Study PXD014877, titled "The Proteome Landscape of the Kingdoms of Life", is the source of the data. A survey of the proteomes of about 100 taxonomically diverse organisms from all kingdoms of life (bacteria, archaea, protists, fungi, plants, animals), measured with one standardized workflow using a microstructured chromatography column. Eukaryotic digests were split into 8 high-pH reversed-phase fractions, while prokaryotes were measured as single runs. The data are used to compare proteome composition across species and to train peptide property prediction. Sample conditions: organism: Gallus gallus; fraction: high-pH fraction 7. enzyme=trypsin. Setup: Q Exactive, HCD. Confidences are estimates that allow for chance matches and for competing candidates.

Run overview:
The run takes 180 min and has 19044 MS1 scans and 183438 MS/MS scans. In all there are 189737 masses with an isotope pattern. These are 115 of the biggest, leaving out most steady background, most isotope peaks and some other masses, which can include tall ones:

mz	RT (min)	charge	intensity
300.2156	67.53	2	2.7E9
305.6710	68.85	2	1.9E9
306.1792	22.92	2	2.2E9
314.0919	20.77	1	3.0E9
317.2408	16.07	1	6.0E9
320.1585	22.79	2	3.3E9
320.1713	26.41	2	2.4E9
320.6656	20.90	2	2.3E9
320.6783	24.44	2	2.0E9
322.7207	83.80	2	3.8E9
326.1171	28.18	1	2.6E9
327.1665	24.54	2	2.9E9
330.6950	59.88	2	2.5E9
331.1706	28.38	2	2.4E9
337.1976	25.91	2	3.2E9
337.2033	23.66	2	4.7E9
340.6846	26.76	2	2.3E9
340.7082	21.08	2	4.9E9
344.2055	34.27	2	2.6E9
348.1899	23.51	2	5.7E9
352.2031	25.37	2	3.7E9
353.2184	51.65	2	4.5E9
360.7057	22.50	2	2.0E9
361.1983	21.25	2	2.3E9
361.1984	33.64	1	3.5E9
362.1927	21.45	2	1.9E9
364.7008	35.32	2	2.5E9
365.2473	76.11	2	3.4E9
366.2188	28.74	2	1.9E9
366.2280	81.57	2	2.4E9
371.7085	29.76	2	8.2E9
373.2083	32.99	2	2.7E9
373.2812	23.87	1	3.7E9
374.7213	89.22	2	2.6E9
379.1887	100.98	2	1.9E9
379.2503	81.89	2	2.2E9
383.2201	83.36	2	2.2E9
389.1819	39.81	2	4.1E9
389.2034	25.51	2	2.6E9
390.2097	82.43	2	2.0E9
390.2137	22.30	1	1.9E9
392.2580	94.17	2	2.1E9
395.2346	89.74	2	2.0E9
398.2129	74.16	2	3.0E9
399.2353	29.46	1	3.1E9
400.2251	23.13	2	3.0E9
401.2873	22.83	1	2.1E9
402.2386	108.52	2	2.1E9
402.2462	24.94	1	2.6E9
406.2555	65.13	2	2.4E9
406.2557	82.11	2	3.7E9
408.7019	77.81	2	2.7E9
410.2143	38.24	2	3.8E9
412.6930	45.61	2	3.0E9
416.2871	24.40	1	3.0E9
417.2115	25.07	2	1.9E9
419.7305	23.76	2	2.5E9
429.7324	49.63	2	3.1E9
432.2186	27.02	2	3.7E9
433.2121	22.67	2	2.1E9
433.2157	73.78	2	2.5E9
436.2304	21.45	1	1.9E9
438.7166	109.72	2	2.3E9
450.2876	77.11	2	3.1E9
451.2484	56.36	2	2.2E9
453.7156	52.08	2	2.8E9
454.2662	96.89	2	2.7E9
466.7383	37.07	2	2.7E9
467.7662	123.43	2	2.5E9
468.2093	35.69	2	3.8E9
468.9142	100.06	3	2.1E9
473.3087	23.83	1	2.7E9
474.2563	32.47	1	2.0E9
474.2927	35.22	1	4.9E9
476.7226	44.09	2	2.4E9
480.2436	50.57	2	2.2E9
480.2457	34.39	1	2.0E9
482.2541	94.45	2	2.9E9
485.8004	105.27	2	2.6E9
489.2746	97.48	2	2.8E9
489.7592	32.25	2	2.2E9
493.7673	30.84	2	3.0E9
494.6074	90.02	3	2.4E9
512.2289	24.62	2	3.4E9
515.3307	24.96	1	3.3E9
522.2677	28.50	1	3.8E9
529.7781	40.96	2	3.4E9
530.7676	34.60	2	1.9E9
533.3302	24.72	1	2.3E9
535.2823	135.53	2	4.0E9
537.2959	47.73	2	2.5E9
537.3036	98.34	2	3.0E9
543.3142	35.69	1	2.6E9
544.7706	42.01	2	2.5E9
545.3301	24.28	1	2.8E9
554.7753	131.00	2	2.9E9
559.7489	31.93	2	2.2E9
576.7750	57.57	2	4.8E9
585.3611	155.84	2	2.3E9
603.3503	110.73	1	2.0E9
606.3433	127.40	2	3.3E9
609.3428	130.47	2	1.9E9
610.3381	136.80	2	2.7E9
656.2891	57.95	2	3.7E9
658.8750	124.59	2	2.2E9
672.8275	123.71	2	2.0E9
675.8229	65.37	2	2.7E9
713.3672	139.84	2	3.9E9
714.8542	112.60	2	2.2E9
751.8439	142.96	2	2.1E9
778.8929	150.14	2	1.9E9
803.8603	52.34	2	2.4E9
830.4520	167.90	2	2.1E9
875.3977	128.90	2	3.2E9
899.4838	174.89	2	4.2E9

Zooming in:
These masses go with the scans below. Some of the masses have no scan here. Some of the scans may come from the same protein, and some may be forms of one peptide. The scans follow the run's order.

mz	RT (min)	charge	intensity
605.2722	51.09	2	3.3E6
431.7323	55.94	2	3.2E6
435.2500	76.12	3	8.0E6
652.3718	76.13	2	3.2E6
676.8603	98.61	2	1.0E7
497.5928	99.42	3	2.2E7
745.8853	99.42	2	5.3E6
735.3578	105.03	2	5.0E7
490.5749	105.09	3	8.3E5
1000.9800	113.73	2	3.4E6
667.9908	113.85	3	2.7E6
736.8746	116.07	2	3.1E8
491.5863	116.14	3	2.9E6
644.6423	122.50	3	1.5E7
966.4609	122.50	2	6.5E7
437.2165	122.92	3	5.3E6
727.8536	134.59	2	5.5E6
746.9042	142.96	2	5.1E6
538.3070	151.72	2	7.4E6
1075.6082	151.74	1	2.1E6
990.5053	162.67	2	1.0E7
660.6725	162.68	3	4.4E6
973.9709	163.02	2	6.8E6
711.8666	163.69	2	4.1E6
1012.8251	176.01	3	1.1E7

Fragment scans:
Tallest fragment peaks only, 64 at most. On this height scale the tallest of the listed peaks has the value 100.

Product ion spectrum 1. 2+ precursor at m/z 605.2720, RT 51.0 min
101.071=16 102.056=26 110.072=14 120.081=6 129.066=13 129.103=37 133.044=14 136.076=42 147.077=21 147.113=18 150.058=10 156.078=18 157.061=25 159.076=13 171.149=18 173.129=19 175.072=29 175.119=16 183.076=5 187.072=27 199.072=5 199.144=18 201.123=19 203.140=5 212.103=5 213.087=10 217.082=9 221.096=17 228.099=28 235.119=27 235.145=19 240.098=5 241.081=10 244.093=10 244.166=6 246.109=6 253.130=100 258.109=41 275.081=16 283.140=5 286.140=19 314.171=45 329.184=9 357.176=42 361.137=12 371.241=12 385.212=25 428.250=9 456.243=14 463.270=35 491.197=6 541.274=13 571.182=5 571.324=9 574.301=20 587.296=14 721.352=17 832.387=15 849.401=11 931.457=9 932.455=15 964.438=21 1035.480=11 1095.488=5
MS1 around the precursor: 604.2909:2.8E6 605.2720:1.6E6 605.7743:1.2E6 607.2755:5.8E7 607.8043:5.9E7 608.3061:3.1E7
Marked peaks: [(156.078, "y1 +H"), (253.130, "y2 +P"), (463.270, "y4 +PL"), (721.352, "y6 +EE"), (849.401, "y7 +Q"), (964.438, "y8 +D"), (1035.480, "y9 +A"), (175.072, "b2 +SS"), (246.109, "b3 +A"), (361.137, "b4 +D"), (235.119, "y2-H2O"), (574.301, "y5-H2O"), (832.387, "y7-NH3"), (157.061, "b2-H2O"), (228.099, "b3-H2O"), (147.077, "a2"), (101.071, "Imm-Q"), (102.056, "Imm-E"), (110.072, "Imm-H")]
Putative peptide: SSADQEEPLPH
Assignment confidence: 99%
Protein: Germinal-center associated nuclear protein (MCM3AP, A0A8V0YEE2)

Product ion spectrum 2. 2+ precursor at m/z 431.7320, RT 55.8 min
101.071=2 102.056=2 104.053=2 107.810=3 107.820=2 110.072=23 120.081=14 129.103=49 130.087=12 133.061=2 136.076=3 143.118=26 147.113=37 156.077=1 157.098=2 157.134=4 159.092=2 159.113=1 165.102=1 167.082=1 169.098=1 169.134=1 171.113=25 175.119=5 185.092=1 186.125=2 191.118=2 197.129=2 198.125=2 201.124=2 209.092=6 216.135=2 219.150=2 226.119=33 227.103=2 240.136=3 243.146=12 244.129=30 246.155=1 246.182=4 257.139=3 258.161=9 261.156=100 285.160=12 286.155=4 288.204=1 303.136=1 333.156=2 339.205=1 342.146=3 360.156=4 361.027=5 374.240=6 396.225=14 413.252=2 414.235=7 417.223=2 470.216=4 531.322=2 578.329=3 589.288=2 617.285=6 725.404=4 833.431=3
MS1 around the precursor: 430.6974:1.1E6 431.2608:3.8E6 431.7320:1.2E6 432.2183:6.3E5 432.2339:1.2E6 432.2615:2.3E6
Marked peaks: [(147.113, "y1 +K"), (246.182, "y2 +V"), (261.156, "y4 2+ +QF"), (578.329, "y5 +G"), (725.404, "y6 +F"), (470.216, "b4"), (617.285, "b5 +F"), (129.103, "y1-H2O"), (130.087, "y1-NH3"), (257.139, "a2"), (589.288, "a5"), (333.156, "internal-FGQ"), (101.071, "Imm-Q"), (110.072, "Imm-H"), (120.081, "Imm-F")]
Putative peptide: HFGQFVK
Assignment confidence: 98%
Protein: Germinal-center associated nuclear protein (MCM3AP, A0A8V0YEE2)

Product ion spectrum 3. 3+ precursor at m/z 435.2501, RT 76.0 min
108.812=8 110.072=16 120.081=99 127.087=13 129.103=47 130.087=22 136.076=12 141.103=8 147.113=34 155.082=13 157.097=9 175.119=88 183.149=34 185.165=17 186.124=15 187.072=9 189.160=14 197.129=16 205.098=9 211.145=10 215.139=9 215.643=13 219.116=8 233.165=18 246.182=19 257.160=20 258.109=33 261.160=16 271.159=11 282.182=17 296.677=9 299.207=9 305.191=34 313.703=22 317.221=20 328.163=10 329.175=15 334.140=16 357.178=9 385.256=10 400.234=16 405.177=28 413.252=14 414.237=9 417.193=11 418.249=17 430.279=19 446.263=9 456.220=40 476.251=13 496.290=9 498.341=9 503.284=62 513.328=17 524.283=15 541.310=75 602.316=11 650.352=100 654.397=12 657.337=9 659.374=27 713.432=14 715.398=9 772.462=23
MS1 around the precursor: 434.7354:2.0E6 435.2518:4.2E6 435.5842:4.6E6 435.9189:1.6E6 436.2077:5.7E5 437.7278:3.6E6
Marked peaks: [(147.113, "y1 +K"), (246.182, "y2 +V"), (317.221, "y3 +A"), (446.263, "y4 +E"), (503.284, "y5 +G"), (650.352, "y6 +F"), (299.207, "b2 +IK(cam)"), (413.252, "b3 +N"), (541.310, "b4 +Q"), (271.159, "b4 2+"), (654.397, "b5 +I"), (129.103, "y1-H2O"), (130.087, "y1-NH3"), (282.182, "b2-NH3"), (141.103, "b2-H2O 2+"), (524.283, "b4-NH3"), (385.256, "a3"), (258.109, "internal-GEA"), (334.140, "internal-FGE"), (357.178, "internal-GEAV"), (405.177, "internal-FGEA"), (120.081, "Imm-F")]
Putative peptide: IK(cam)NQIFGEAVK
Assignment confidence: 55%
Could also be: (cam)-IKNQIFGEAVK - 20%; anything else - 25%
These differ only in where the modification sits.
Protein: Cathepsin D (CTSD, Q05744), if the peptide is right

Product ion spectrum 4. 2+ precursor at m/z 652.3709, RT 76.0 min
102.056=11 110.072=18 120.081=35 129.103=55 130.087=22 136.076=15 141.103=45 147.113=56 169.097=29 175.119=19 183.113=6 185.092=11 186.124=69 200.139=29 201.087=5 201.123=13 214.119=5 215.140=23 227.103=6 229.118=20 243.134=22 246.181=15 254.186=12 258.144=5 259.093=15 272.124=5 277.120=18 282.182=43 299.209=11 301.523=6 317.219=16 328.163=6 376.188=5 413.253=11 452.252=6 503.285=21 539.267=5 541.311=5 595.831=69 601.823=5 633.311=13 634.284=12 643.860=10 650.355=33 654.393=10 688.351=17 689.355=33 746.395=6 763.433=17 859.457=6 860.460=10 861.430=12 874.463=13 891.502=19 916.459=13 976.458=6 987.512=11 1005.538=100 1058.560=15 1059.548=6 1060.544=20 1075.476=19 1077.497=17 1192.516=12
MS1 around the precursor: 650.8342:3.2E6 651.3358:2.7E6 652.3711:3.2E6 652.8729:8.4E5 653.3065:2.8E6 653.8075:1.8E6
Marked peaks: [(147.113, "y1 +K"), (246.181, "y2 +V"), (317.219, "y3 +A"), (503.285, "y5 +GE"), (650.355, "y6 +F"), (763.433, "y7 +I"), (891.502, "y8 +Q"), (1005.538, "y9 +N"), (595.831, "y10 2+ +K(cam)"), (299.209, "b2 +IK(cam)"), (413.253, "b3 +N"), (541.311, "b4 +Q"), (654.393, "b5 +I"), (987.512, "b8 +FGE"), (1058.560, "b9 +A"), (129.103, "y1-H2O"), (130.087, "y1-NH3"), (874.463, "y8-NH3"), (282.182, "b2-NH3"), (643.860, "precursor-NH3 2+"), (201.087, "internal-EA"), (102.056, "Imm-E"), (120.081, "Imm-F")]
Putative peptide: IK(cam)NQIFGEAVK
Assignment confidence: 75%
Could also be: anything else - 25%
Protein: Cathepsin D (CTSD, Q05744), if the peptide is right

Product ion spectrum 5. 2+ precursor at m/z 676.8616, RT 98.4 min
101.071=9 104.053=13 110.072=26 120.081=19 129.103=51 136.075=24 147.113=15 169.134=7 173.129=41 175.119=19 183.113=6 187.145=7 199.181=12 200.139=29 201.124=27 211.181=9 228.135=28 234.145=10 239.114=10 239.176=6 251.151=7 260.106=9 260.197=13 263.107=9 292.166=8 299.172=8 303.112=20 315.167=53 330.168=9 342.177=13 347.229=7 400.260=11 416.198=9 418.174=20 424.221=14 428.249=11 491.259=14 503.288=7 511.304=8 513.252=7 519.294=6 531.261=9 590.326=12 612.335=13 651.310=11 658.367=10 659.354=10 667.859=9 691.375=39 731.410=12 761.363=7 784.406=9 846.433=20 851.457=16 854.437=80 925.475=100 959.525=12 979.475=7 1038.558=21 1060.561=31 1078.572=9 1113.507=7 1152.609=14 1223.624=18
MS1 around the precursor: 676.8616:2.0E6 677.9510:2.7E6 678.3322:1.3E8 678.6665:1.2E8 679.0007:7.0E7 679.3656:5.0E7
Marked peaks: [(175.119, "y1 +R"), (491.259, "y4 +STQ"), (590.326, "y5 +V"), (691.375, "y6 +T"), (854.437, "y7 +Y"), (925.475, "y8 +A"), (1038.558, "y9 +I"), (1152.609, "y10 +N"), (201.124, "b2 +SL"), (315.167, "b3 +N"), (428.249, "b4 +I"), (183.113, "b2-H2O"), (173.129, "a2"), (667.859, "precursor-H2O 2+"), (200.139, "internal-LN-CO"), (228.135, "internal-LN"), (299.172, "internal-NIA"), (101.071, "Imm-Q"), (136.075, "Imm-Y")]
Putative peptide: SLNIAYTVSTQR
Assignment confidence: 99%
Protein: Germinal-center associated nuclear protein (MCM3AP, A0A8V0YEE2)

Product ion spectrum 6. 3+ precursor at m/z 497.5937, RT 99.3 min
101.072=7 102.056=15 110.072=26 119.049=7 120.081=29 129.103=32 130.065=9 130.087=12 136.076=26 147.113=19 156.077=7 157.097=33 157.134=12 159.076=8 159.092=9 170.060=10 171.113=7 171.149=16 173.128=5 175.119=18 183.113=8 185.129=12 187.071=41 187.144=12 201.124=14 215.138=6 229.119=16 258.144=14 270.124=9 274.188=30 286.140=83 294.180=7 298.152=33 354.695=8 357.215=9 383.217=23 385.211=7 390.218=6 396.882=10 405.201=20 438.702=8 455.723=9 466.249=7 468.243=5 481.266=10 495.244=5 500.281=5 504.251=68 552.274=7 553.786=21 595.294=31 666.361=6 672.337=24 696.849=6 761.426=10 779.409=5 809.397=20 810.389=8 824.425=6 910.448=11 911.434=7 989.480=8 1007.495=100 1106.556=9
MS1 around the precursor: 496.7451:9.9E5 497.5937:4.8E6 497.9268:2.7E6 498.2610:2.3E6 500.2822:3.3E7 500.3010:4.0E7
Marked peaks: [(147.113, "y1 +K"), (294.180, "y2 +F"), (468.243, "y4 +SS"), (672.337, "y6 +GF"), (809.397, "y7 +H"), (405.201, "y7 2+"), (910.448, "y8 +T"), (455.723, "y8 2+"), (1007.495, "y9 +P"), (504.251, "y9 2+"), (1106.556, "y10 +V"), (553.786, "y10 2+"), (157.097, "b2 +VG"), (286.140, "b3 +E"), (385.211, "b4 +V"), (130.087, "y1-NH3"), (989.480, "y9-H2O"), (495.244, "y9-H2O 2+"), (129.103, "a2"), (258.144, "a3"), (357.215, "a4"), (159.076, "internal-GE-CO"), (187.071, "internal-GE"), (201.124, "internal-EV-CO"), (229.119, "internal-EV"), (102.056, "Imm-E"), (110.072, "Imm-H"), (120.081, "Imm-F")]
Putative peptide: VGEVVPTHGFSSFK
Assignment confidence: 99%
Protein: Soluble calcium-activated nucleotidase 1 (CANT1, A0A8V1AMW1)

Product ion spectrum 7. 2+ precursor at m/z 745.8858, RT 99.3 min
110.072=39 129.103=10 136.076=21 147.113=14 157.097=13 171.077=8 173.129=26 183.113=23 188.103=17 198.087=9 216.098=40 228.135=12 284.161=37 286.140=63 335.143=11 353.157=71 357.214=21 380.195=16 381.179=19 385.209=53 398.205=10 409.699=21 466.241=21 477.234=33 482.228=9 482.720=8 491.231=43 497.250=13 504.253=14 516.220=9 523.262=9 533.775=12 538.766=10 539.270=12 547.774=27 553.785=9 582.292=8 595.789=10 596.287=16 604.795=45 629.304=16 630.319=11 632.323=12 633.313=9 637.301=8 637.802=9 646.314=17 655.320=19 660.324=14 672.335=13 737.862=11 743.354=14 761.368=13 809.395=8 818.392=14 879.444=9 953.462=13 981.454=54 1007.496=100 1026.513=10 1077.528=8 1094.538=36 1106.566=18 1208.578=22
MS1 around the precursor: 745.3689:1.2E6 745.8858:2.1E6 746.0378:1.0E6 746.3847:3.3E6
Same neutral mass as scan 6, in a different charge state and at about the same time. Shared peaks include scan 6's b4, y1, y6, y7, y9, y9 2+, y10 and y10 2+.
Marked peaks: [(147.113, "y1 +K"), (672.335, "y6"), (809.395, "y7 +H"), (1007.496, "y9 +PT"), (504.253, "y9 2+"), (1106.566, "y10 +V"), (553.785, "y10 2+"), (157.097, "b2 +VG"), (286.140, "b3 +E"), (385.209, "b4 +V"), (129.103, "a2"), (357.214, "a4"), (110.072, "Imm-H")]
Putative peptide: VGEVVPTHGFSSFK
Assignment confidence: 99%
Protein: Soluble calcium-activated nucleotidase 1 (CANT1, A0A8V1AMW1)

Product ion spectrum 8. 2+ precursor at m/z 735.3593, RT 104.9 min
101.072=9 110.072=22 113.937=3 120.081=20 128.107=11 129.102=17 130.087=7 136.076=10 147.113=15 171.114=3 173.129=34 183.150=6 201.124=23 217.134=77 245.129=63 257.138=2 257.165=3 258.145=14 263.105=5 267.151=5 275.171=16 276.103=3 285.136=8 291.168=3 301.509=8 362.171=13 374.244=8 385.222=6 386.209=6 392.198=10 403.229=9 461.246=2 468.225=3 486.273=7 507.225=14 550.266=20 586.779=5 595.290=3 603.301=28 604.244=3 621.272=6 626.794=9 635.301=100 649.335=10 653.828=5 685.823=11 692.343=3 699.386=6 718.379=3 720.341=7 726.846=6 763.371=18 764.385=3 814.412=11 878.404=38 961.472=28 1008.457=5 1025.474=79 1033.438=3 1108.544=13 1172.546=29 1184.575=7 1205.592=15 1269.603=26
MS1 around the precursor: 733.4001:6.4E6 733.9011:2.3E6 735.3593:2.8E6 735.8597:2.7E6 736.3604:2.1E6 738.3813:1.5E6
Marked peaks: [(147.113, "y1 +K"), (275.171, "y2 +Q"), (403.229, "y3 +Q"), (550.266, "y4 +M(ox)"), (649.335, "y5 +V"), (763.371, "y6 +N"), (878.404, "y7 +D"), (1025.474, "y8 +F"), (1172.546, "y9 +F"), (586.779, "y9 2+"), (1269.603, "y10 +P"), (635.301, "y10 2+"), (685.823, "y11 2+ +T"), (201.124, "b2 +VT"), (129.102, "y1-H2O"), (130.087, "y1-NH3"), (258.145, "y2-NH3"), (385.222, "y3-H2O"), (814.412, "y7-CH4SO"), (961.472, "y8-CH4SO"), (1108.544, "y9-CH4SO"), (1205.592, "y10-CH4SO"), (603.301, "y10-CH4SO 2+"), (653.828, "y11-CH4SO 2+"), (173.129, "a2"), (726.846, "precursor-NH3 2+"), (217.134, "internal-PF-CO"), (245.129, "internal-PF"), (263.105, "internal-FD"), (276.103, "internal-M(ox)Q"), (392.198, "internal-PFF"), (507.225, "internal-PFFD"), (101.072, "Imm-Q"), (120.081, "Imm-F")]
Putative peptide: VTPFFDNVM(ox)QQK
Assignment confidence: 99%
Protein: Cathepsin D (CTSD, Q05744)

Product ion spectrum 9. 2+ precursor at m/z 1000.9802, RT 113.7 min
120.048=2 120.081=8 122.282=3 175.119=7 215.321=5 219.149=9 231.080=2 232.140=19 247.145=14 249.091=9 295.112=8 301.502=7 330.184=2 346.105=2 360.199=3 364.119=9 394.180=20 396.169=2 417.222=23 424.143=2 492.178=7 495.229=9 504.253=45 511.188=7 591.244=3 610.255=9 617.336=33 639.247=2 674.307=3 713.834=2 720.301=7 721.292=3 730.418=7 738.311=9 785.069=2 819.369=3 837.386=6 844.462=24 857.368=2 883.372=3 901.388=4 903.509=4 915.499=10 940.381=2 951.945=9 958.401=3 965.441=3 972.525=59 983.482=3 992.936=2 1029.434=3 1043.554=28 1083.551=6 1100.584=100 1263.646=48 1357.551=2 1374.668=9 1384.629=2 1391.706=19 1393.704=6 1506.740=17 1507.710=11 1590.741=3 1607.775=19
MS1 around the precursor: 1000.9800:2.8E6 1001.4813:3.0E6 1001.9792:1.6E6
Marked peaks: [(175.119, "y1 +R"), (232.140, "y2 +G"), (360.199, "y3 +Q"), (417.222, "y4 +G"), (504.253, "y5 +S"), (617.336, "y6 +L"), (730.418, "y7 +I"), (844.462, "y8 +N"), (915.499, "y9 +A"), (972.525, "y10 +G"), (1043.554, "y11 +A"), (1100.584, "y12 +G"), (1263.646, "y13 +Y"), (1391.706, "y14 +Q"), (1506.740, "y15 +D"), (1607.775, "y16 +T"), (247.145, "b2 +VF"), (394.180, "b3 +M(ox)"), (495.229, "b4 +T"), (610.255, "b5 +D"), (738.311, "b6 +Q"), (901.388, "b7 +Y"), (958.401, "b8 +G"), (1029.434, "b9 +A"), (1384.629, "b13"), (1083.551, "y12-NH3"), (1374.668, "y14-NH3"), (1590.741, "y16-NH3"), (330.184, "b3-CH4SO"), (720.301, "b6-H2O"), (721.292, "b6-NH3"), (883.372, "b7-H2O"), (940.381, "b8-H2O"), (965.441, "b9-CH4SO"), (219.149, "a2"), (231.080, "internal-M(ox)T-H2O"), (249.091, "internal-M(ox)T"), (295.112, "internal-FM(ox)"), (346.105, "internal-M(ox)TD-H2O"), (364.119, "internal-M(ox)TD"), (492.178, "internal-M(ox)TDQ"), (511.188, "internal-FM(ox)TD"), (120.081, "Imm-F")]
Putative peptide: VFM(ox)TDQYGAGANILSGQGR
Assignment confidence: 99%
Protein: Germinal-center associated nuclear protein (MCM3AP, A0A8V0YEE2)

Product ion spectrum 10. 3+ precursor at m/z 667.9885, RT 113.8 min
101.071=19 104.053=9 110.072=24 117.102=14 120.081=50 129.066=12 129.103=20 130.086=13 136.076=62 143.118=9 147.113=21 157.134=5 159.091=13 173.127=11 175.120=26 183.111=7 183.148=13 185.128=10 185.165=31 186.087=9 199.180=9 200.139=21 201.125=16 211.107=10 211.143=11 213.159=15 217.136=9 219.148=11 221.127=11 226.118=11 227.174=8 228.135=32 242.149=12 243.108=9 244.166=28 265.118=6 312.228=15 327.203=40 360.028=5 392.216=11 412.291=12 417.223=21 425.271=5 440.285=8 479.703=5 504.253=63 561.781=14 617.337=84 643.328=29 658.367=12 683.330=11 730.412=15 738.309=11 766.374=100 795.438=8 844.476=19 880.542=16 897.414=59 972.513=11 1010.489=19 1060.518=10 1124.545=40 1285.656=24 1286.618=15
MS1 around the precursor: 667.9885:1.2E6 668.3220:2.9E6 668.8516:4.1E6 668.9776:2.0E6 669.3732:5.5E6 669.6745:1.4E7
Marked peaks: [(175.120, "y1 +R"), (417.223, "y4 +GQG"), (504.253, "y5 +S"), (617.337, "y6 +L"), (730.412, "y7 +I"), (844.476, "y8 +N"), (972.513, "y10 +GA"), (738.309, "b6"), (219.148, "a2"), (186.087, "internal-GAG"), (243.108, "internal-GAN"), (101.071, "Imm-Q"), (104.053, "Imm-M"), (120.081, "Imm-F"), (136.076, "Imm-Y")]
Putative peptide: VFM(ox)TDQYGAGANILSGQGR with an M+1 precursor
Assignment confidence: 90%
Protein: Germinal-center associated nuclear protein (MCM3AP, A0A8V0YEE2)

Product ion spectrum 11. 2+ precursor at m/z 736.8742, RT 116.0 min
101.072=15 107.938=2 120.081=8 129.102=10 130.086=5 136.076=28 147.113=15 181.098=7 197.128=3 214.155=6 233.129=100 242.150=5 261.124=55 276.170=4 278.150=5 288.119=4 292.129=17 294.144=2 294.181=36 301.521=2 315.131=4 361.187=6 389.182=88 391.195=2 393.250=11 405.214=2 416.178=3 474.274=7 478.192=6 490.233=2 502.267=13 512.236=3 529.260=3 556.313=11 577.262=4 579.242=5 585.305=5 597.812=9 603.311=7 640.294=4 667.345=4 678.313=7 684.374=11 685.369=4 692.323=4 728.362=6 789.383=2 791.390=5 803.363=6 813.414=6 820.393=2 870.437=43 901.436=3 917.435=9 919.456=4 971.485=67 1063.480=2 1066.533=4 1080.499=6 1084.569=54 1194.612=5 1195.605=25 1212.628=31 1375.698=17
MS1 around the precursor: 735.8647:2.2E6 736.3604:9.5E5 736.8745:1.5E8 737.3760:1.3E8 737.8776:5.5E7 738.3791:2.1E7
Marked peaks: [(147.113, "y1 +K"), (294.181, "y2 +F"), (393.250, "y3 +V"), (556.313, "y4 +Y"), (684.374, "y5 +Q"), (813.414, "y6 +E"), (870.437, "y7 +G"), (971.485, "y8 +T"), (1084.569, "y9 +L"), (1212.628, "y10 +Q"), (1375.698, "y11 +Y"), (261.124, "b2 +PY"), (389.182, "b3 +Q"), (502.267, "b4 +L"), (603.311, "b5 +T"), (789.383, "b7 +GE"), (917.435, "b8 +Q"), (1080.499, "b9 +Y"), (129.102, "y1-H2O"), (130.086, "y1-NH3"), (276.170, "y2-H2O"), (667.345, "y5-NH3"), (1194.612, "y10-H2O"), (1195.605, "y10-NH3"), (597.812, "y10-H2O 2+"), (585.305, "b5-H2O"), (1063.480, "b9-NH3"), (233.129, "a2"), (361.187, "a3"), (474.274, "a4"), (728.362, "precursor-NH3 2+"), (214.155, "internal-QL-CO"), (242.150, "internal-QL"), (288.119, "internal-TGE"), (292.129, "internal-YQ"), (315.131, "internal-GEQ"), (391.195, "internal-QYV"), (405.214, "internal-YQL"), (416.178, "internal-TGEQ"), (478.192, "internal-GEQY"), (101.072, "Imm-Q"), (120.081, "Imm-F"), (136.076, "Imm-Y")]
Putative peptide: PYQLTGEQYVFK
Assignment confidence: 99%
Protein: Cathepsin D (CTSD, Q05744)

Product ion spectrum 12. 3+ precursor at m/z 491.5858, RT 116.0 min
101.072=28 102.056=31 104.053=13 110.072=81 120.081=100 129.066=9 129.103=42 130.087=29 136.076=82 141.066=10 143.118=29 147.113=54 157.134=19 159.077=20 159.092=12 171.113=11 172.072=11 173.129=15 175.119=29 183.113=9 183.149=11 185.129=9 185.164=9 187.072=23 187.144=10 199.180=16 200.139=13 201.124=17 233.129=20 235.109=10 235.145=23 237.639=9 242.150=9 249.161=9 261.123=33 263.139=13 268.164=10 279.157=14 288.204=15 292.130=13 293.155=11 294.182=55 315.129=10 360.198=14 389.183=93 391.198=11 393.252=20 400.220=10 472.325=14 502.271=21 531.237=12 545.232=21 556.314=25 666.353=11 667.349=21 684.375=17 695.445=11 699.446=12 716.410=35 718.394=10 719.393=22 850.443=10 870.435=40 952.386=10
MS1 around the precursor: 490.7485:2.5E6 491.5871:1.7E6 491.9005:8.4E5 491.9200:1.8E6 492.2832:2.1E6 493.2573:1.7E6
The same neutral mass as scan 11, at another charge and at about the same time. Shared peaks include that scan's b3, b4, y1, y2, y3, y4, y5 and y7.
Marked peaks: [(147.113, "y1 +K"), (294.182, "y2 +F"), (393.252, "y3 +V"), (556.314, "y4 +Y"), (684.375, "y5 +Q"), (870.435, "y7 +GE"), (261.123, "b2 +PY"), (389.183, "b3 +Q"), (502.271, "b4 +L"), (129.103, "y1-H2O"), (130.087, "y1-NH3"), (667.349, "y5-NH3"), (233.129, "a2"), (141.066, "internal-TG-H2O"), (159.077, "internal-TG"), (187.072, "internal-GE"), (235.145, "internal-YV-CO"), (242.150, "internal-QL"), (263.139, "internal-YV"), (292.130, "internal-YQ"), (315.129, "internal-GEQ"), (391.198, "internal-QYV"), (400.220, "internal-QLTG"), (101.072, "Imm-Q"), (102.056, "Imm-E"), (120.081, "Imm-F"), (136.076, "Imm-Y")]
Putative peptide: PYQLTGEQYVFK
Assignment confidence: 99%
Protein: Cathepsin D (CTSD, Q05744)

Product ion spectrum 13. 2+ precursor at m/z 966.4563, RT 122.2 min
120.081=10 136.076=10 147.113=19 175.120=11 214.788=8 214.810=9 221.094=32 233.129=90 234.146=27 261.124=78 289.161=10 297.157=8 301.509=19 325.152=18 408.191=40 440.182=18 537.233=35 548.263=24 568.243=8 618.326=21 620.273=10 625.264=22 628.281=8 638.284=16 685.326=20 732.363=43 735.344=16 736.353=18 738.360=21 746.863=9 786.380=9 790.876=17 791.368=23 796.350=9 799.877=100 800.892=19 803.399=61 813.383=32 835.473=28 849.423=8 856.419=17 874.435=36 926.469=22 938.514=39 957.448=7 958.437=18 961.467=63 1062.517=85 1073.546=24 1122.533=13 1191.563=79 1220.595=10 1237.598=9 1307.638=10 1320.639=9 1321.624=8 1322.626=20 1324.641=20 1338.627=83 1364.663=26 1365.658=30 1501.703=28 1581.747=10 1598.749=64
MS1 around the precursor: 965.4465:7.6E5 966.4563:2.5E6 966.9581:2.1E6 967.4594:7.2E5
Marked peaks: [(147.113, "y1 +K"), (234.146, "y2 +S"), (618.326, "y6"), (732.363, "y7 +N"), (803.399, "y8 +A"), (874.435, "y9 +A"), (961.467, "y10 +S"), (1062.517, "y11 +T"), (1191.563, "y12 +E"), (1338.627, "y13 +F"), (1501.703, "y14 +Y"), (1598.749, "y15 +P"), (799.877, "y15 2+"), (856.419, "y16 2+ +I"), (221.094, "b2 +YG"), (786.380, "y8-NH3"), (1320.639, "y13-H2O"), (1321.624, "y13-NH3"), (1581.747, "y15-NH3"), (790.876, "y15-H2O 2+"), (791.368, "y15-NH3 2+"), (957.448, "precursor-H2O 2+"), (233.129, "internal-PY-CO"), (261.124, "internal-PY"), (408.191, "internal-PYF"), (440.182, "internal-YFE"), (537.233, "internal-PYFE"), (638.284, "internal-PYFET"), (120.081, "Imm-F"), (136.076, "Imm-Y")]
Putative peptide: YGIPYFETSAANGNNVSK
Assignment confidence: 99%
Protein: small monomeric GTPase (RAB27A, A0A8V0ZEG2)

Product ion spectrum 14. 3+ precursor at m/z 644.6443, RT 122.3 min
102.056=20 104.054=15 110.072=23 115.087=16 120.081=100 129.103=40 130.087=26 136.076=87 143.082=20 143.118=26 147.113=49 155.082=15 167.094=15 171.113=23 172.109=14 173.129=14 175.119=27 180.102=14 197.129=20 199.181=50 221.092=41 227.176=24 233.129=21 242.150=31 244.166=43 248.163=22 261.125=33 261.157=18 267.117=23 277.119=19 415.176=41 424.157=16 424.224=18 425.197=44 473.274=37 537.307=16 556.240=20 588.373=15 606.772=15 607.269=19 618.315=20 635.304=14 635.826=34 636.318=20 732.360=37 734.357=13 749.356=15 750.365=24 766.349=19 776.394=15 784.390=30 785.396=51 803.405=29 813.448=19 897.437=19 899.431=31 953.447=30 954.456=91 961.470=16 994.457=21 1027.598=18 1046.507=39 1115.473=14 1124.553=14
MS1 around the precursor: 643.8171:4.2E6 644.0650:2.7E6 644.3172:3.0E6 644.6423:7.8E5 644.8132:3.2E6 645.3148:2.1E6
The same neutral mass as scan 13, in a different charge state and at about the same time. Shared peaks include scan 13's b2, y1, y6, y7, y8 and y10.
Marked peaks: [(147.113, "y1 +K"), (618.315, "y6"), (732.360, "y7 +N"), (803.405, "y8 +A"), (961.470, "y10 +SA"), (221.092, "b2 +YG"), (129.103, "y1-H2O"), (130.087, "y1-NH3"), (785.396, "y8-H2O"), (953.447, "b8-H2O"), (102.056, "Imm-E"), (120.081, "Imm-F"), (136.076, "Imm-Y")]
Putative peptide: YGIPYFETSAANGNNVSK
Assignment confidence: 90%
Protein: small monomeric GTPase (RAB27A, A0A8V0ZEG2)

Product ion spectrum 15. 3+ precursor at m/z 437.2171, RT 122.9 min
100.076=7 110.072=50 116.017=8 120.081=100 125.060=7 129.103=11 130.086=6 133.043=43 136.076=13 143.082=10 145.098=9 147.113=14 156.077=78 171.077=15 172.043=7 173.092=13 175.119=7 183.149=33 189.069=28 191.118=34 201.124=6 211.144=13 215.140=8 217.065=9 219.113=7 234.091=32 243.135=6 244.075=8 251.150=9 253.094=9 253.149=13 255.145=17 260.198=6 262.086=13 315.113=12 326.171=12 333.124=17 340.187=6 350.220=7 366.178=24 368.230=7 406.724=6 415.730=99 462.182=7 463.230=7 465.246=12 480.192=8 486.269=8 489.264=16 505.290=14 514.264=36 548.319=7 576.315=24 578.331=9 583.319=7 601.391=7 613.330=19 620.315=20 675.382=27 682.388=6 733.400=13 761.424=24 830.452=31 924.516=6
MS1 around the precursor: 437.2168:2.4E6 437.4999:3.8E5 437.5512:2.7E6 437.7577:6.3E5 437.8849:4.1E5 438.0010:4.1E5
Marked peaks: [(156.077, "y1 +H"), (255.145, "y2 +V"), (368.230, "y3 +L"), (505.290, "y4 +H"), (253.149, "y4 2+"), (620.315, "y5 +D"), (733.400, "y6 +L"), (830.452, "y7 +P"), (415.730, "y7 2+"), (489.264, "y8 2+ +F"), (262.086, "b2 +C(cam)T"), (333.124, "b3 +A"), (480.192, "b4 +F"), (350.220, "y3-H2O"), (406.724, "y7-H2O 2+"), (244.075, "b2-H2O"), (315.113, "b3-H2O"), (462.182, "b4-H2O"), (133.043, "a1"), (234.091, "a2"), (145.098, "internal-TA-CO"), (173.092, "internal-TA"), (183.149, "internal-PL-CO"), (191.118, "internal-AF-CO"), (211.144, "internal-PL"), (219.113, "internal-AF"), (251.150, "internal-HL"), (253.094, "internal-DH"), (326.171, "internal-PLD"), (366.178, "internal-LDH"), (463.230, "internal-PLDH"), (465.246, "internal-DHLV"), (576.315, "internal-PLDHL"), (675.382, "internal-PLDHLV"), (110.072, "Imm-H"), (120.081, "Imm-F")]
Putative peptide: C(cam)TAFPLDHLVH
Assignment confidence: 99%
Protein: Germinal-center associated nuclear protein (MCM3AP, A0A8V0YEE2)

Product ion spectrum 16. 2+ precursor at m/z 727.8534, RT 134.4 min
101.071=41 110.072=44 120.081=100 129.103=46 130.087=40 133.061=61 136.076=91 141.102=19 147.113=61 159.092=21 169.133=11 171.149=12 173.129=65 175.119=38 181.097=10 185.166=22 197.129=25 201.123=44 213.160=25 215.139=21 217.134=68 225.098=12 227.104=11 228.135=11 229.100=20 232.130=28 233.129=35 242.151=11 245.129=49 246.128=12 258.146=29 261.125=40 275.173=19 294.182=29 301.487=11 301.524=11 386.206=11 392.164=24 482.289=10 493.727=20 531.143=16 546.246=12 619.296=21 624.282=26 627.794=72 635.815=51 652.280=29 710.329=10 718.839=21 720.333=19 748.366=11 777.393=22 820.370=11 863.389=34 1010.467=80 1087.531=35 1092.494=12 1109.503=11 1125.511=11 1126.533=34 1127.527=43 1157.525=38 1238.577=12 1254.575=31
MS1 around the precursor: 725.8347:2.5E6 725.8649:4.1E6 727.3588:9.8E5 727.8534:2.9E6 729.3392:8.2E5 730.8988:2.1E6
Compared with scan 8, the neutral mass is about 15.01 Da lighter. The peaks in common include scan 8's b2, y1 and y2. Moved by the same mass: that scan's y6 to 748.366, y7 to 863.389, y8 to 1010.467, y9 to 1157.525, y10 to 1254.575.
Marked peaks: [(147.113, "y1 +K"), (275.173, "y2 +Q"), (748.366, "y6"), (863.389, "y7 +D"), (1010.467, "y8 +F"), (1157.525, "y9 +F"), (1254.575, "y10 +P"), (627.794, "y10 2+"), (201.123, "b2 +VT"), (129.103, "y1-H2O"), (130.087, "y1-NH3"), (258.146, "y2-NH3"), (386.206, "y3-NH3"), (173.129, "a2"), (718.839, "precursor-H2O 2+"), (101.071, "Imm-Q"), (120.081, "Imm-F")]
Putative peptide: VTPFFDN(deam)VMQQK
Assignment confidence: 65%
Could also be: VTPFFDNVMQ(deam)QK - 35%
These differ only in where the modification sits.
Protein: Cathepsin D (CTSD, Q05744)

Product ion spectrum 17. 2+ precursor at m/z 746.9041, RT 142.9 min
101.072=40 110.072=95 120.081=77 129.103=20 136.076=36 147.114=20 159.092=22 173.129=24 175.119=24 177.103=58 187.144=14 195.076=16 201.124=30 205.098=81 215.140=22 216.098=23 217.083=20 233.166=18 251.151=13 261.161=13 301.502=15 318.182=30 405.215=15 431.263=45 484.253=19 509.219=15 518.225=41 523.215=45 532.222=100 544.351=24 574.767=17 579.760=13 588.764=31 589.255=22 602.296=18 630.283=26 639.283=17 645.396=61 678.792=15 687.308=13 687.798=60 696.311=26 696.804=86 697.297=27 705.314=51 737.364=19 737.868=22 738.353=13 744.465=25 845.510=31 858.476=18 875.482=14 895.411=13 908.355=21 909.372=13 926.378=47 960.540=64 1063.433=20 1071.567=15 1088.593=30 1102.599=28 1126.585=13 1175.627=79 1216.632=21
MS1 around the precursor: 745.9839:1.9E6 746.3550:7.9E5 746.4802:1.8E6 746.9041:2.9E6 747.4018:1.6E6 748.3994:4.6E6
Marked peaks: [(147.114, "y1 +K"), (431.263, "y4 +GNL"), (544.351, "y5 +L"), (645.396, "y6 +T"), (744.465, "y7 +V"), (845.510, "y8 +T"), (960.540, "y9 +D"), (1088.593, "y10 +Q"), (1175.627, "y11 +S"), (205.098, "b2 +GF"), (318.182, "b3 +L"), (405.215, "b4 +S"), (129.103, "y1-H2O"), (1071.567, "y10-NH3"), (177.103, "a2"), (101.072, "Imm-Q"), (120.081, "Imm-F")]
Putative peptide: GFLSQDTVTLGNLK
Assignment confidence: 99%
Protein: Cathepsin D (CTSD, Q05744)

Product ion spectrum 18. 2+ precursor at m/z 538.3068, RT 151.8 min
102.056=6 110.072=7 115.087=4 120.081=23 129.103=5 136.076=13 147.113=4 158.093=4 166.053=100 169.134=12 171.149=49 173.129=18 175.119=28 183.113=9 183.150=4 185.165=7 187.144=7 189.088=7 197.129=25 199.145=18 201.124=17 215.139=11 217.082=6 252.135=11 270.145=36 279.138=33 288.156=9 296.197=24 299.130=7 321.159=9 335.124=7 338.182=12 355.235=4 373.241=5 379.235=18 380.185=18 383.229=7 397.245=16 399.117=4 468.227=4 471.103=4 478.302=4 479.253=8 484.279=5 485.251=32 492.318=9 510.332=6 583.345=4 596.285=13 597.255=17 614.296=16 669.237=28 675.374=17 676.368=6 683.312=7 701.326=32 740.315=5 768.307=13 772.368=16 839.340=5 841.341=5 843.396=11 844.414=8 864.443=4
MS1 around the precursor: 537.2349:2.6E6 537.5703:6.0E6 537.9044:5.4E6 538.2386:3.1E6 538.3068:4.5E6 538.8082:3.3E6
Marked peaks: [(166.053, "y1 +M(ox)"), (279.138, "y2 +L"), (380.185, "y3 +T"), (479.253, "y4 +V"), (675.374, "y6 +PV"), (201.124, "b2 +IS"), (288.156, "b3 +S"), (102.056, "y1-CH4SO"), (215.139, "y2-CH4SO"), (183.113, "b2-H2O"), (270.145, "b3-H2O"), (383.229, "b4-H2O"), (173.129, "a2"), (296.197, "internal-PVV"), (397.245, "internal-SLPV"), (510.332, "internal-PVVTL")]
Putative peptide: ISSLPVVTLM(ox)
Assignment confidence: 99%
Protein: Cathepsin D (CTSD, Q05744)

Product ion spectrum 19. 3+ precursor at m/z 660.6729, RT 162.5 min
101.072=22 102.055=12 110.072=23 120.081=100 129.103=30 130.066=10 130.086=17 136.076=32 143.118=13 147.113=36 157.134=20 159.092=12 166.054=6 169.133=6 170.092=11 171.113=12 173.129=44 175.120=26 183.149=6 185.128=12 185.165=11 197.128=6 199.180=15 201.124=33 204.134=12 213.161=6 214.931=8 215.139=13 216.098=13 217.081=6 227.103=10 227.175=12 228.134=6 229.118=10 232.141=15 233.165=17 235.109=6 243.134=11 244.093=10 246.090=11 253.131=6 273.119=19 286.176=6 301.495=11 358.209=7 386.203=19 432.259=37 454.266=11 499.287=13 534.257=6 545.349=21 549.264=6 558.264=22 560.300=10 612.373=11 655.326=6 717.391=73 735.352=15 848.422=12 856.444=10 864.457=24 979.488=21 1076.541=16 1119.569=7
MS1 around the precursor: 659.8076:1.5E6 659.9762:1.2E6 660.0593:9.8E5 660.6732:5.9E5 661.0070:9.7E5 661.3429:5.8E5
Marked peaks: [(175.120, "y1 +R"), (232.141, "y2 +G"), (432.259, "y4 +TV"), (545.349, "y5 +I"), (717.391, "y7 +GD"), (864.457, "y8 +F"), (979.488, "y9 +D"), (273.119, "b3 +GTN"), (386.203, "b4 +L"), (499.287, "b5 +L"), (612.373, "b6 +L"), (856.444, "b9-NH3"), (358.209, "a4"), (101.072, "Imm-Q"), (120.081, "Imm-F")]
Putative peptide: GTNLLLSSSQDFGDITVGR
Assignment confidence: 99%
Protein: Soluble calcium-activated nucleotidase 1 (CANT1, A0A8V1AMW1)

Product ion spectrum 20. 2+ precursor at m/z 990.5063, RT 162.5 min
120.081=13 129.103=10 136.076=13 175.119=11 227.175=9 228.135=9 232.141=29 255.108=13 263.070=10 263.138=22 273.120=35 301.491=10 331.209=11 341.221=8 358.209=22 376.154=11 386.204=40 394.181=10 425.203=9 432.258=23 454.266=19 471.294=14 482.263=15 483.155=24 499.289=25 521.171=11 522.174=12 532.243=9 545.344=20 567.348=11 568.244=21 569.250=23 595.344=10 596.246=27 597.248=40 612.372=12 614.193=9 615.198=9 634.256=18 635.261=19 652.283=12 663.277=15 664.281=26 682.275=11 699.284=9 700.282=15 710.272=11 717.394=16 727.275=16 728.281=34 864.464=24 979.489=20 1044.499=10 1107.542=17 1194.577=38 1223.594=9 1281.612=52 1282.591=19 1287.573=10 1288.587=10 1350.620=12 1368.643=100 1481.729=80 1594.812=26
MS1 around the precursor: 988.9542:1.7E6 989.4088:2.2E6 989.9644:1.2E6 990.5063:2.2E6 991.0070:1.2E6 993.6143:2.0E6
Same neutral mass as scan 19, at another charge and at about the same time. Shared peaks include that scan's b6, y1, y2, y4, y5, y7, y8 and y9.
Marked peaks: [(175.119, "y1 +R"), (232.141, "y2 +G"), (331.209, "y3 +V"), (432.258, "y4 +T"), (545.344, "y5 +I"), (717.394, "y7 +GD"), (864.464, "y8 +F"), (979.489, "y9 +D"), (1107.542, "y10 +Q"), (1194.577, "y11 +S"), (1281.612, "y12 +S"), (1368.643, "y13 +S"), (1481.729, "y14 +L"), (1594.812, "y15 +L"), (273.120, "b3 +GTN"), (386.204, "b4 +L"), (499.289, "b5 +L"), (612.372, "b6 +L"), (255.108, "b3-H2O"), (482.263, "b5-NH3"), (595.344, "b6-NH3"), (358.209, "a4"), (471.294, "a5"), (227.175, "internal-LL"), (228.135, "internal-NL"), (341.221, "internal-NLL"), (120.081, "Imm-F")]
Putative peptide: GTNLLLSSSQDFGDITVGR
Assignment confidence: 99%
Protein: Soluble calcium-activated nucleotidase 1 (CANT1, A0A8V1AMW1)

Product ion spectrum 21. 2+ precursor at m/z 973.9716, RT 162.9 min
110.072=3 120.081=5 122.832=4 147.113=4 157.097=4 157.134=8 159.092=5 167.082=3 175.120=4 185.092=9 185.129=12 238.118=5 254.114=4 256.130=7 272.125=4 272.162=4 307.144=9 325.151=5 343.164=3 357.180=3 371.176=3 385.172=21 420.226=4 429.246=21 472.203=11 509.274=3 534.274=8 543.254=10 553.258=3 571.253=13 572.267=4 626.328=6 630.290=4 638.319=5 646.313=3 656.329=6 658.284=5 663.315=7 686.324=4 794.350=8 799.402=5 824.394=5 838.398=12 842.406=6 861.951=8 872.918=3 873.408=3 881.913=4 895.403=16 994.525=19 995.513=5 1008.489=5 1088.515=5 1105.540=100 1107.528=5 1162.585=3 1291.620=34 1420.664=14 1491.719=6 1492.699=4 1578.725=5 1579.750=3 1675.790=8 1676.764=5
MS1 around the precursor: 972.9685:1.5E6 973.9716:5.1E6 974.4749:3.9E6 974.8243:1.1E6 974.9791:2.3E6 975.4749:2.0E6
Marked peaks: [(147.113, "y1 +K"), (307.144, "y2 +C(cam)"), (420.226, "y3 +L"), (534.274, "y4 +N"), (663.315, "y5 +E"), (794.350, "y6 +M"), (895.403, "y7 +T"), (1008.489, "y8 +I"), (1105.540, "y9 +P"), (1291.620, "y10 +W"), (646.313, "y10 2+"), (1420.664, "y11 +E"), (1578.725, "y13 +SA"), (1675.790, "y14 +P"), (838.398, "y14 2+"), (881.913, "y15 2+ +S"), (185.129, "b2 +AL"), (272.162, "b3 +S"), (656.329, "b7"), (842.406, "b8 +W"), (1088.515, "y9-NH3"), (509.274, "b6-H2O"), (638.319, "b7-H2O"), (824.394, "b8-H2O"), (157.134, "a2"), (157.097, "internal-SP-CO"), (167.082, "internal-SP-H2O"), (185.092, "internal-SP"), (238.118, "internal-PSA-H2O"), (254.114, "internal-SPS-H2O"), (256.130, "internal-PSA"), (272.125, "internal-SPS"), (343.164, "internal-SPSA"), (357.180, "internal-ENL"), (385.172, "internal-PSAE"), (571.253, "internal-PSAEW"), (686.324, "internal-PITMEN"), (159.092, "Imm-W")]
Putative peptide: ALSPSAEWPITMENLC(cam)K
Assignment confidence: 99%
Protein: Germinal-center associated nuclear protein (MCM3AP, A0A8V0YEE2)

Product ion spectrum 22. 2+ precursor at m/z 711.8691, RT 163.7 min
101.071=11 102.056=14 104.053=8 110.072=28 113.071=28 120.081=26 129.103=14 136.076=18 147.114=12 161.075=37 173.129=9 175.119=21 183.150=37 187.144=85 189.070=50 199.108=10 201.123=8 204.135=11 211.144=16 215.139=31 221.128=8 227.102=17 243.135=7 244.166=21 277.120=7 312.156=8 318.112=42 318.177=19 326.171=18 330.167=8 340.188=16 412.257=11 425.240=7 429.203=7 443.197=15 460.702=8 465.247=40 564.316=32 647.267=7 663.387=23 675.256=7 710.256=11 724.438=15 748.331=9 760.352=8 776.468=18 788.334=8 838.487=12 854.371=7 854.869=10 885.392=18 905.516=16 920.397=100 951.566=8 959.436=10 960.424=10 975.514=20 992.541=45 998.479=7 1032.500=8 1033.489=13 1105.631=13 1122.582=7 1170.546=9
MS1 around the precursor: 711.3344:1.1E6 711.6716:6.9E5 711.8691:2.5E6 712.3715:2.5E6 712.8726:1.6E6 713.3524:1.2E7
Marked peaks: [(147.114, "y1 +K"), (204.135, "y2 +G"), (318.177, "y3 +N"), (465.247, "y4 +F"), (564.316, "y5 +V"), (663.387, "y6 +V"), (776.468, "y7 +L"), (905.516, "y8 +E"), (992.541, "y9 +S"), (1105.631, "y10 +L"), (189.070, "b2 +GM"), (318.112, "b3 +E"), (647.267, "b6 +LSE"), (760.352, "b7 +L"), (129.103, "y1-H2O"), (975.514, "y9-NH3"), (161.075, "a2"), (312.156, "internal-ELS-H2O"), (330.167, "internal-ELS"), (102.056, "Imm-E"), (104.053, "Imm-M"), (120.081, "Imm-F")]
Putative peptide: GMELSELVVFNGK
Assignment confidence: 99%
Protein: Soluble calcium-activated nucleotidase 1 (CANT1, A0A8V1AMW1)

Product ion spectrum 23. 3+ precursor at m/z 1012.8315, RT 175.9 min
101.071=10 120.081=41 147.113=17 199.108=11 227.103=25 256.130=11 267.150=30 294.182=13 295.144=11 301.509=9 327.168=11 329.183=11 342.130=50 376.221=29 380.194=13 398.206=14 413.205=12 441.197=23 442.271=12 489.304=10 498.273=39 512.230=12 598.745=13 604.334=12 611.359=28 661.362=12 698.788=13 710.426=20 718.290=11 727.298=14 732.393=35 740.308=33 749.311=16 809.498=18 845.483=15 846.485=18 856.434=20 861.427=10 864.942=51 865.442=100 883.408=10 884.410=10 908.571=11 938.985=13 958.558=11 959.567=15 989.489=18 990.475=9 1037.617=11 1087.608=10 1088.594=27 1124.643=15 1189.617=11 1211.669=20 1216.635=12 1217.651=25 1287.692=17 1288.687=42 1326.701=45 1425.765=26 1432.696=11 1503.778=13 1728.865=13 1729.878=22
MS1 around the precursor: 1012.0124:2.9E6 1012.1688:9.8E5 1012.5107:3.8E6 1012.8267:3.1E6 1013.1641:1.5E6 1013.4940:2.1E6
Marked peaks: [(147.113, "y1 +K"), (661.362, "y6"), (732.393, "y7 +A"), (861.427, "y8 +E"), (989.489, "y9 +Q"), (1189.617, "y11 +TV"), (1432.696, "y13 +NE"), (329.183, "b3 +LSQ"), (442.271, "b4 +L"), (101.071, "Imm-Q")]
Putative peptide: LSQLVSMELMEEVINETVQEASANELK with an M+2 precursor
Assignment confidence: 50%
Could also be: LSQLVSMELMEEVIN(deam)ETVQEASANELK with an M+1 precursor - 40%
A deamidated peptide is hard to tell from a heavier isotope of the unmodified one.
Protein: Germinal-center associated nuclear protein (MCM3AP, A0A8V0YEE2)

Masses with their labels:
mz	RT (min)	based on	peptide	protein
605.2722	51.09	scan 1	SSADQEEPLPH	MCM3AP
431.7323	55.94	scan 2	HFGQFVK	MCM3AP
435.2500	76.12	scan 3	IK(cam)NQIFGEAVK (uncertain)	CTSD, if the peptide is right
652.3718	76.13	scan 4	IK(cam)NQIFGEAVK (uncertain)	CTSD, if the peptide is right
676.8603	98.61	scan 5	SLNIAYTVSTQR	MCM3AP
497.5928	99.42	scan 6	VGEVVPTHGFSSFK	CANT1
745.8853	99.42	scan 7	VGEVVPTHGFSSFK	CANT1
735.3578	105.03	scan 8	VTPFFDNVM(ox)QQK	CTSD
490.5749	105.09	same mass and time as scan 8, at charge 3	VTPFFDNVM(ox)QQK	CTSD
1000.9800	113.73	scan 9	VFM(ox)TDQYGAGANILSGQGR	MCM3AP
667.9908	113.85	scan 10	VFM(ox)TDQYGAGANILSGQGR with an M+1 precursor	MCM3AP
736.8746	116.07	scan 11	PYQLTGEQYVFK	CTSD
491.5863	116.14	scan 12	PYQLTGEQYVFK	CTSD
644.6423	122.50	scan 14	YGIPYFETSAANGNNVSK	RAB27A
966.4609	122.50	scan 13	YGIPYFETSAANGNNVSK	RAB27A
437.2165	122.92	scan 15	C(cam)TAFPLDHLVH	MCM3AP
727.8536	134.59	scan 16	VTPFFDN(deam)VMQQK (site uncertain)	CTSD
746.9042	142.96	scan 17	GFLSQDTVTLGNLK	CTSD
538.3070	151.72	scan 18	ISSLPVVTLM(ox)	CTSD
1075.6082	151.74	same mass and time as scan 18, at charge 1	ISSLPVVTLM(ox)	CTSD
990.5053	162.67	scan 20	GTNLLLSSSQDFGDITVGR	CANT1
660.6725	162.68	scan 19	GTNLLLSSSQDFGDITVGR	CANT1
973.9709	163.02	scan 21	ALSPSAEWPITMENLC(cam)K	MCM3AP
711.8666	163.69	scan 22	GMELSELVVFNGK	CANT1
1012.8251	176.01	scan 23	LSQLVSMELMEEVINETVQEASANELK with an M+2 precursor (uncertain)	MCM3AP

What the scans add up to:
- Scans 1, 2, 5, 9, 10, 15, 21 and 23: 7 peptides of Germinal-center associated nuclear protein (MCM3AP, A0A8V0YEE2). These scans cover residues 272-278, 499-509, 704-726, 985-1011, 1095-1111 and 1640-1658 of its 1792 residues.
- Scans 6, 7, 19, 20 and 22: 3 peptides of Soluble calcium-activated nucleotidase 1 (CANT1, A0A8V1AMW1). These scans cover residues 165-177 and 317-349 of its 402 residues.
- Scans 8, 11, 12, 16, 17 and 18: 4 peptides of Cathepsin D (CTSD, Q05744). These scans cover residues 148-161, 199-210, 320-329 and 334-345 of its 398 residues. Scans 3 and 4 may belong here too.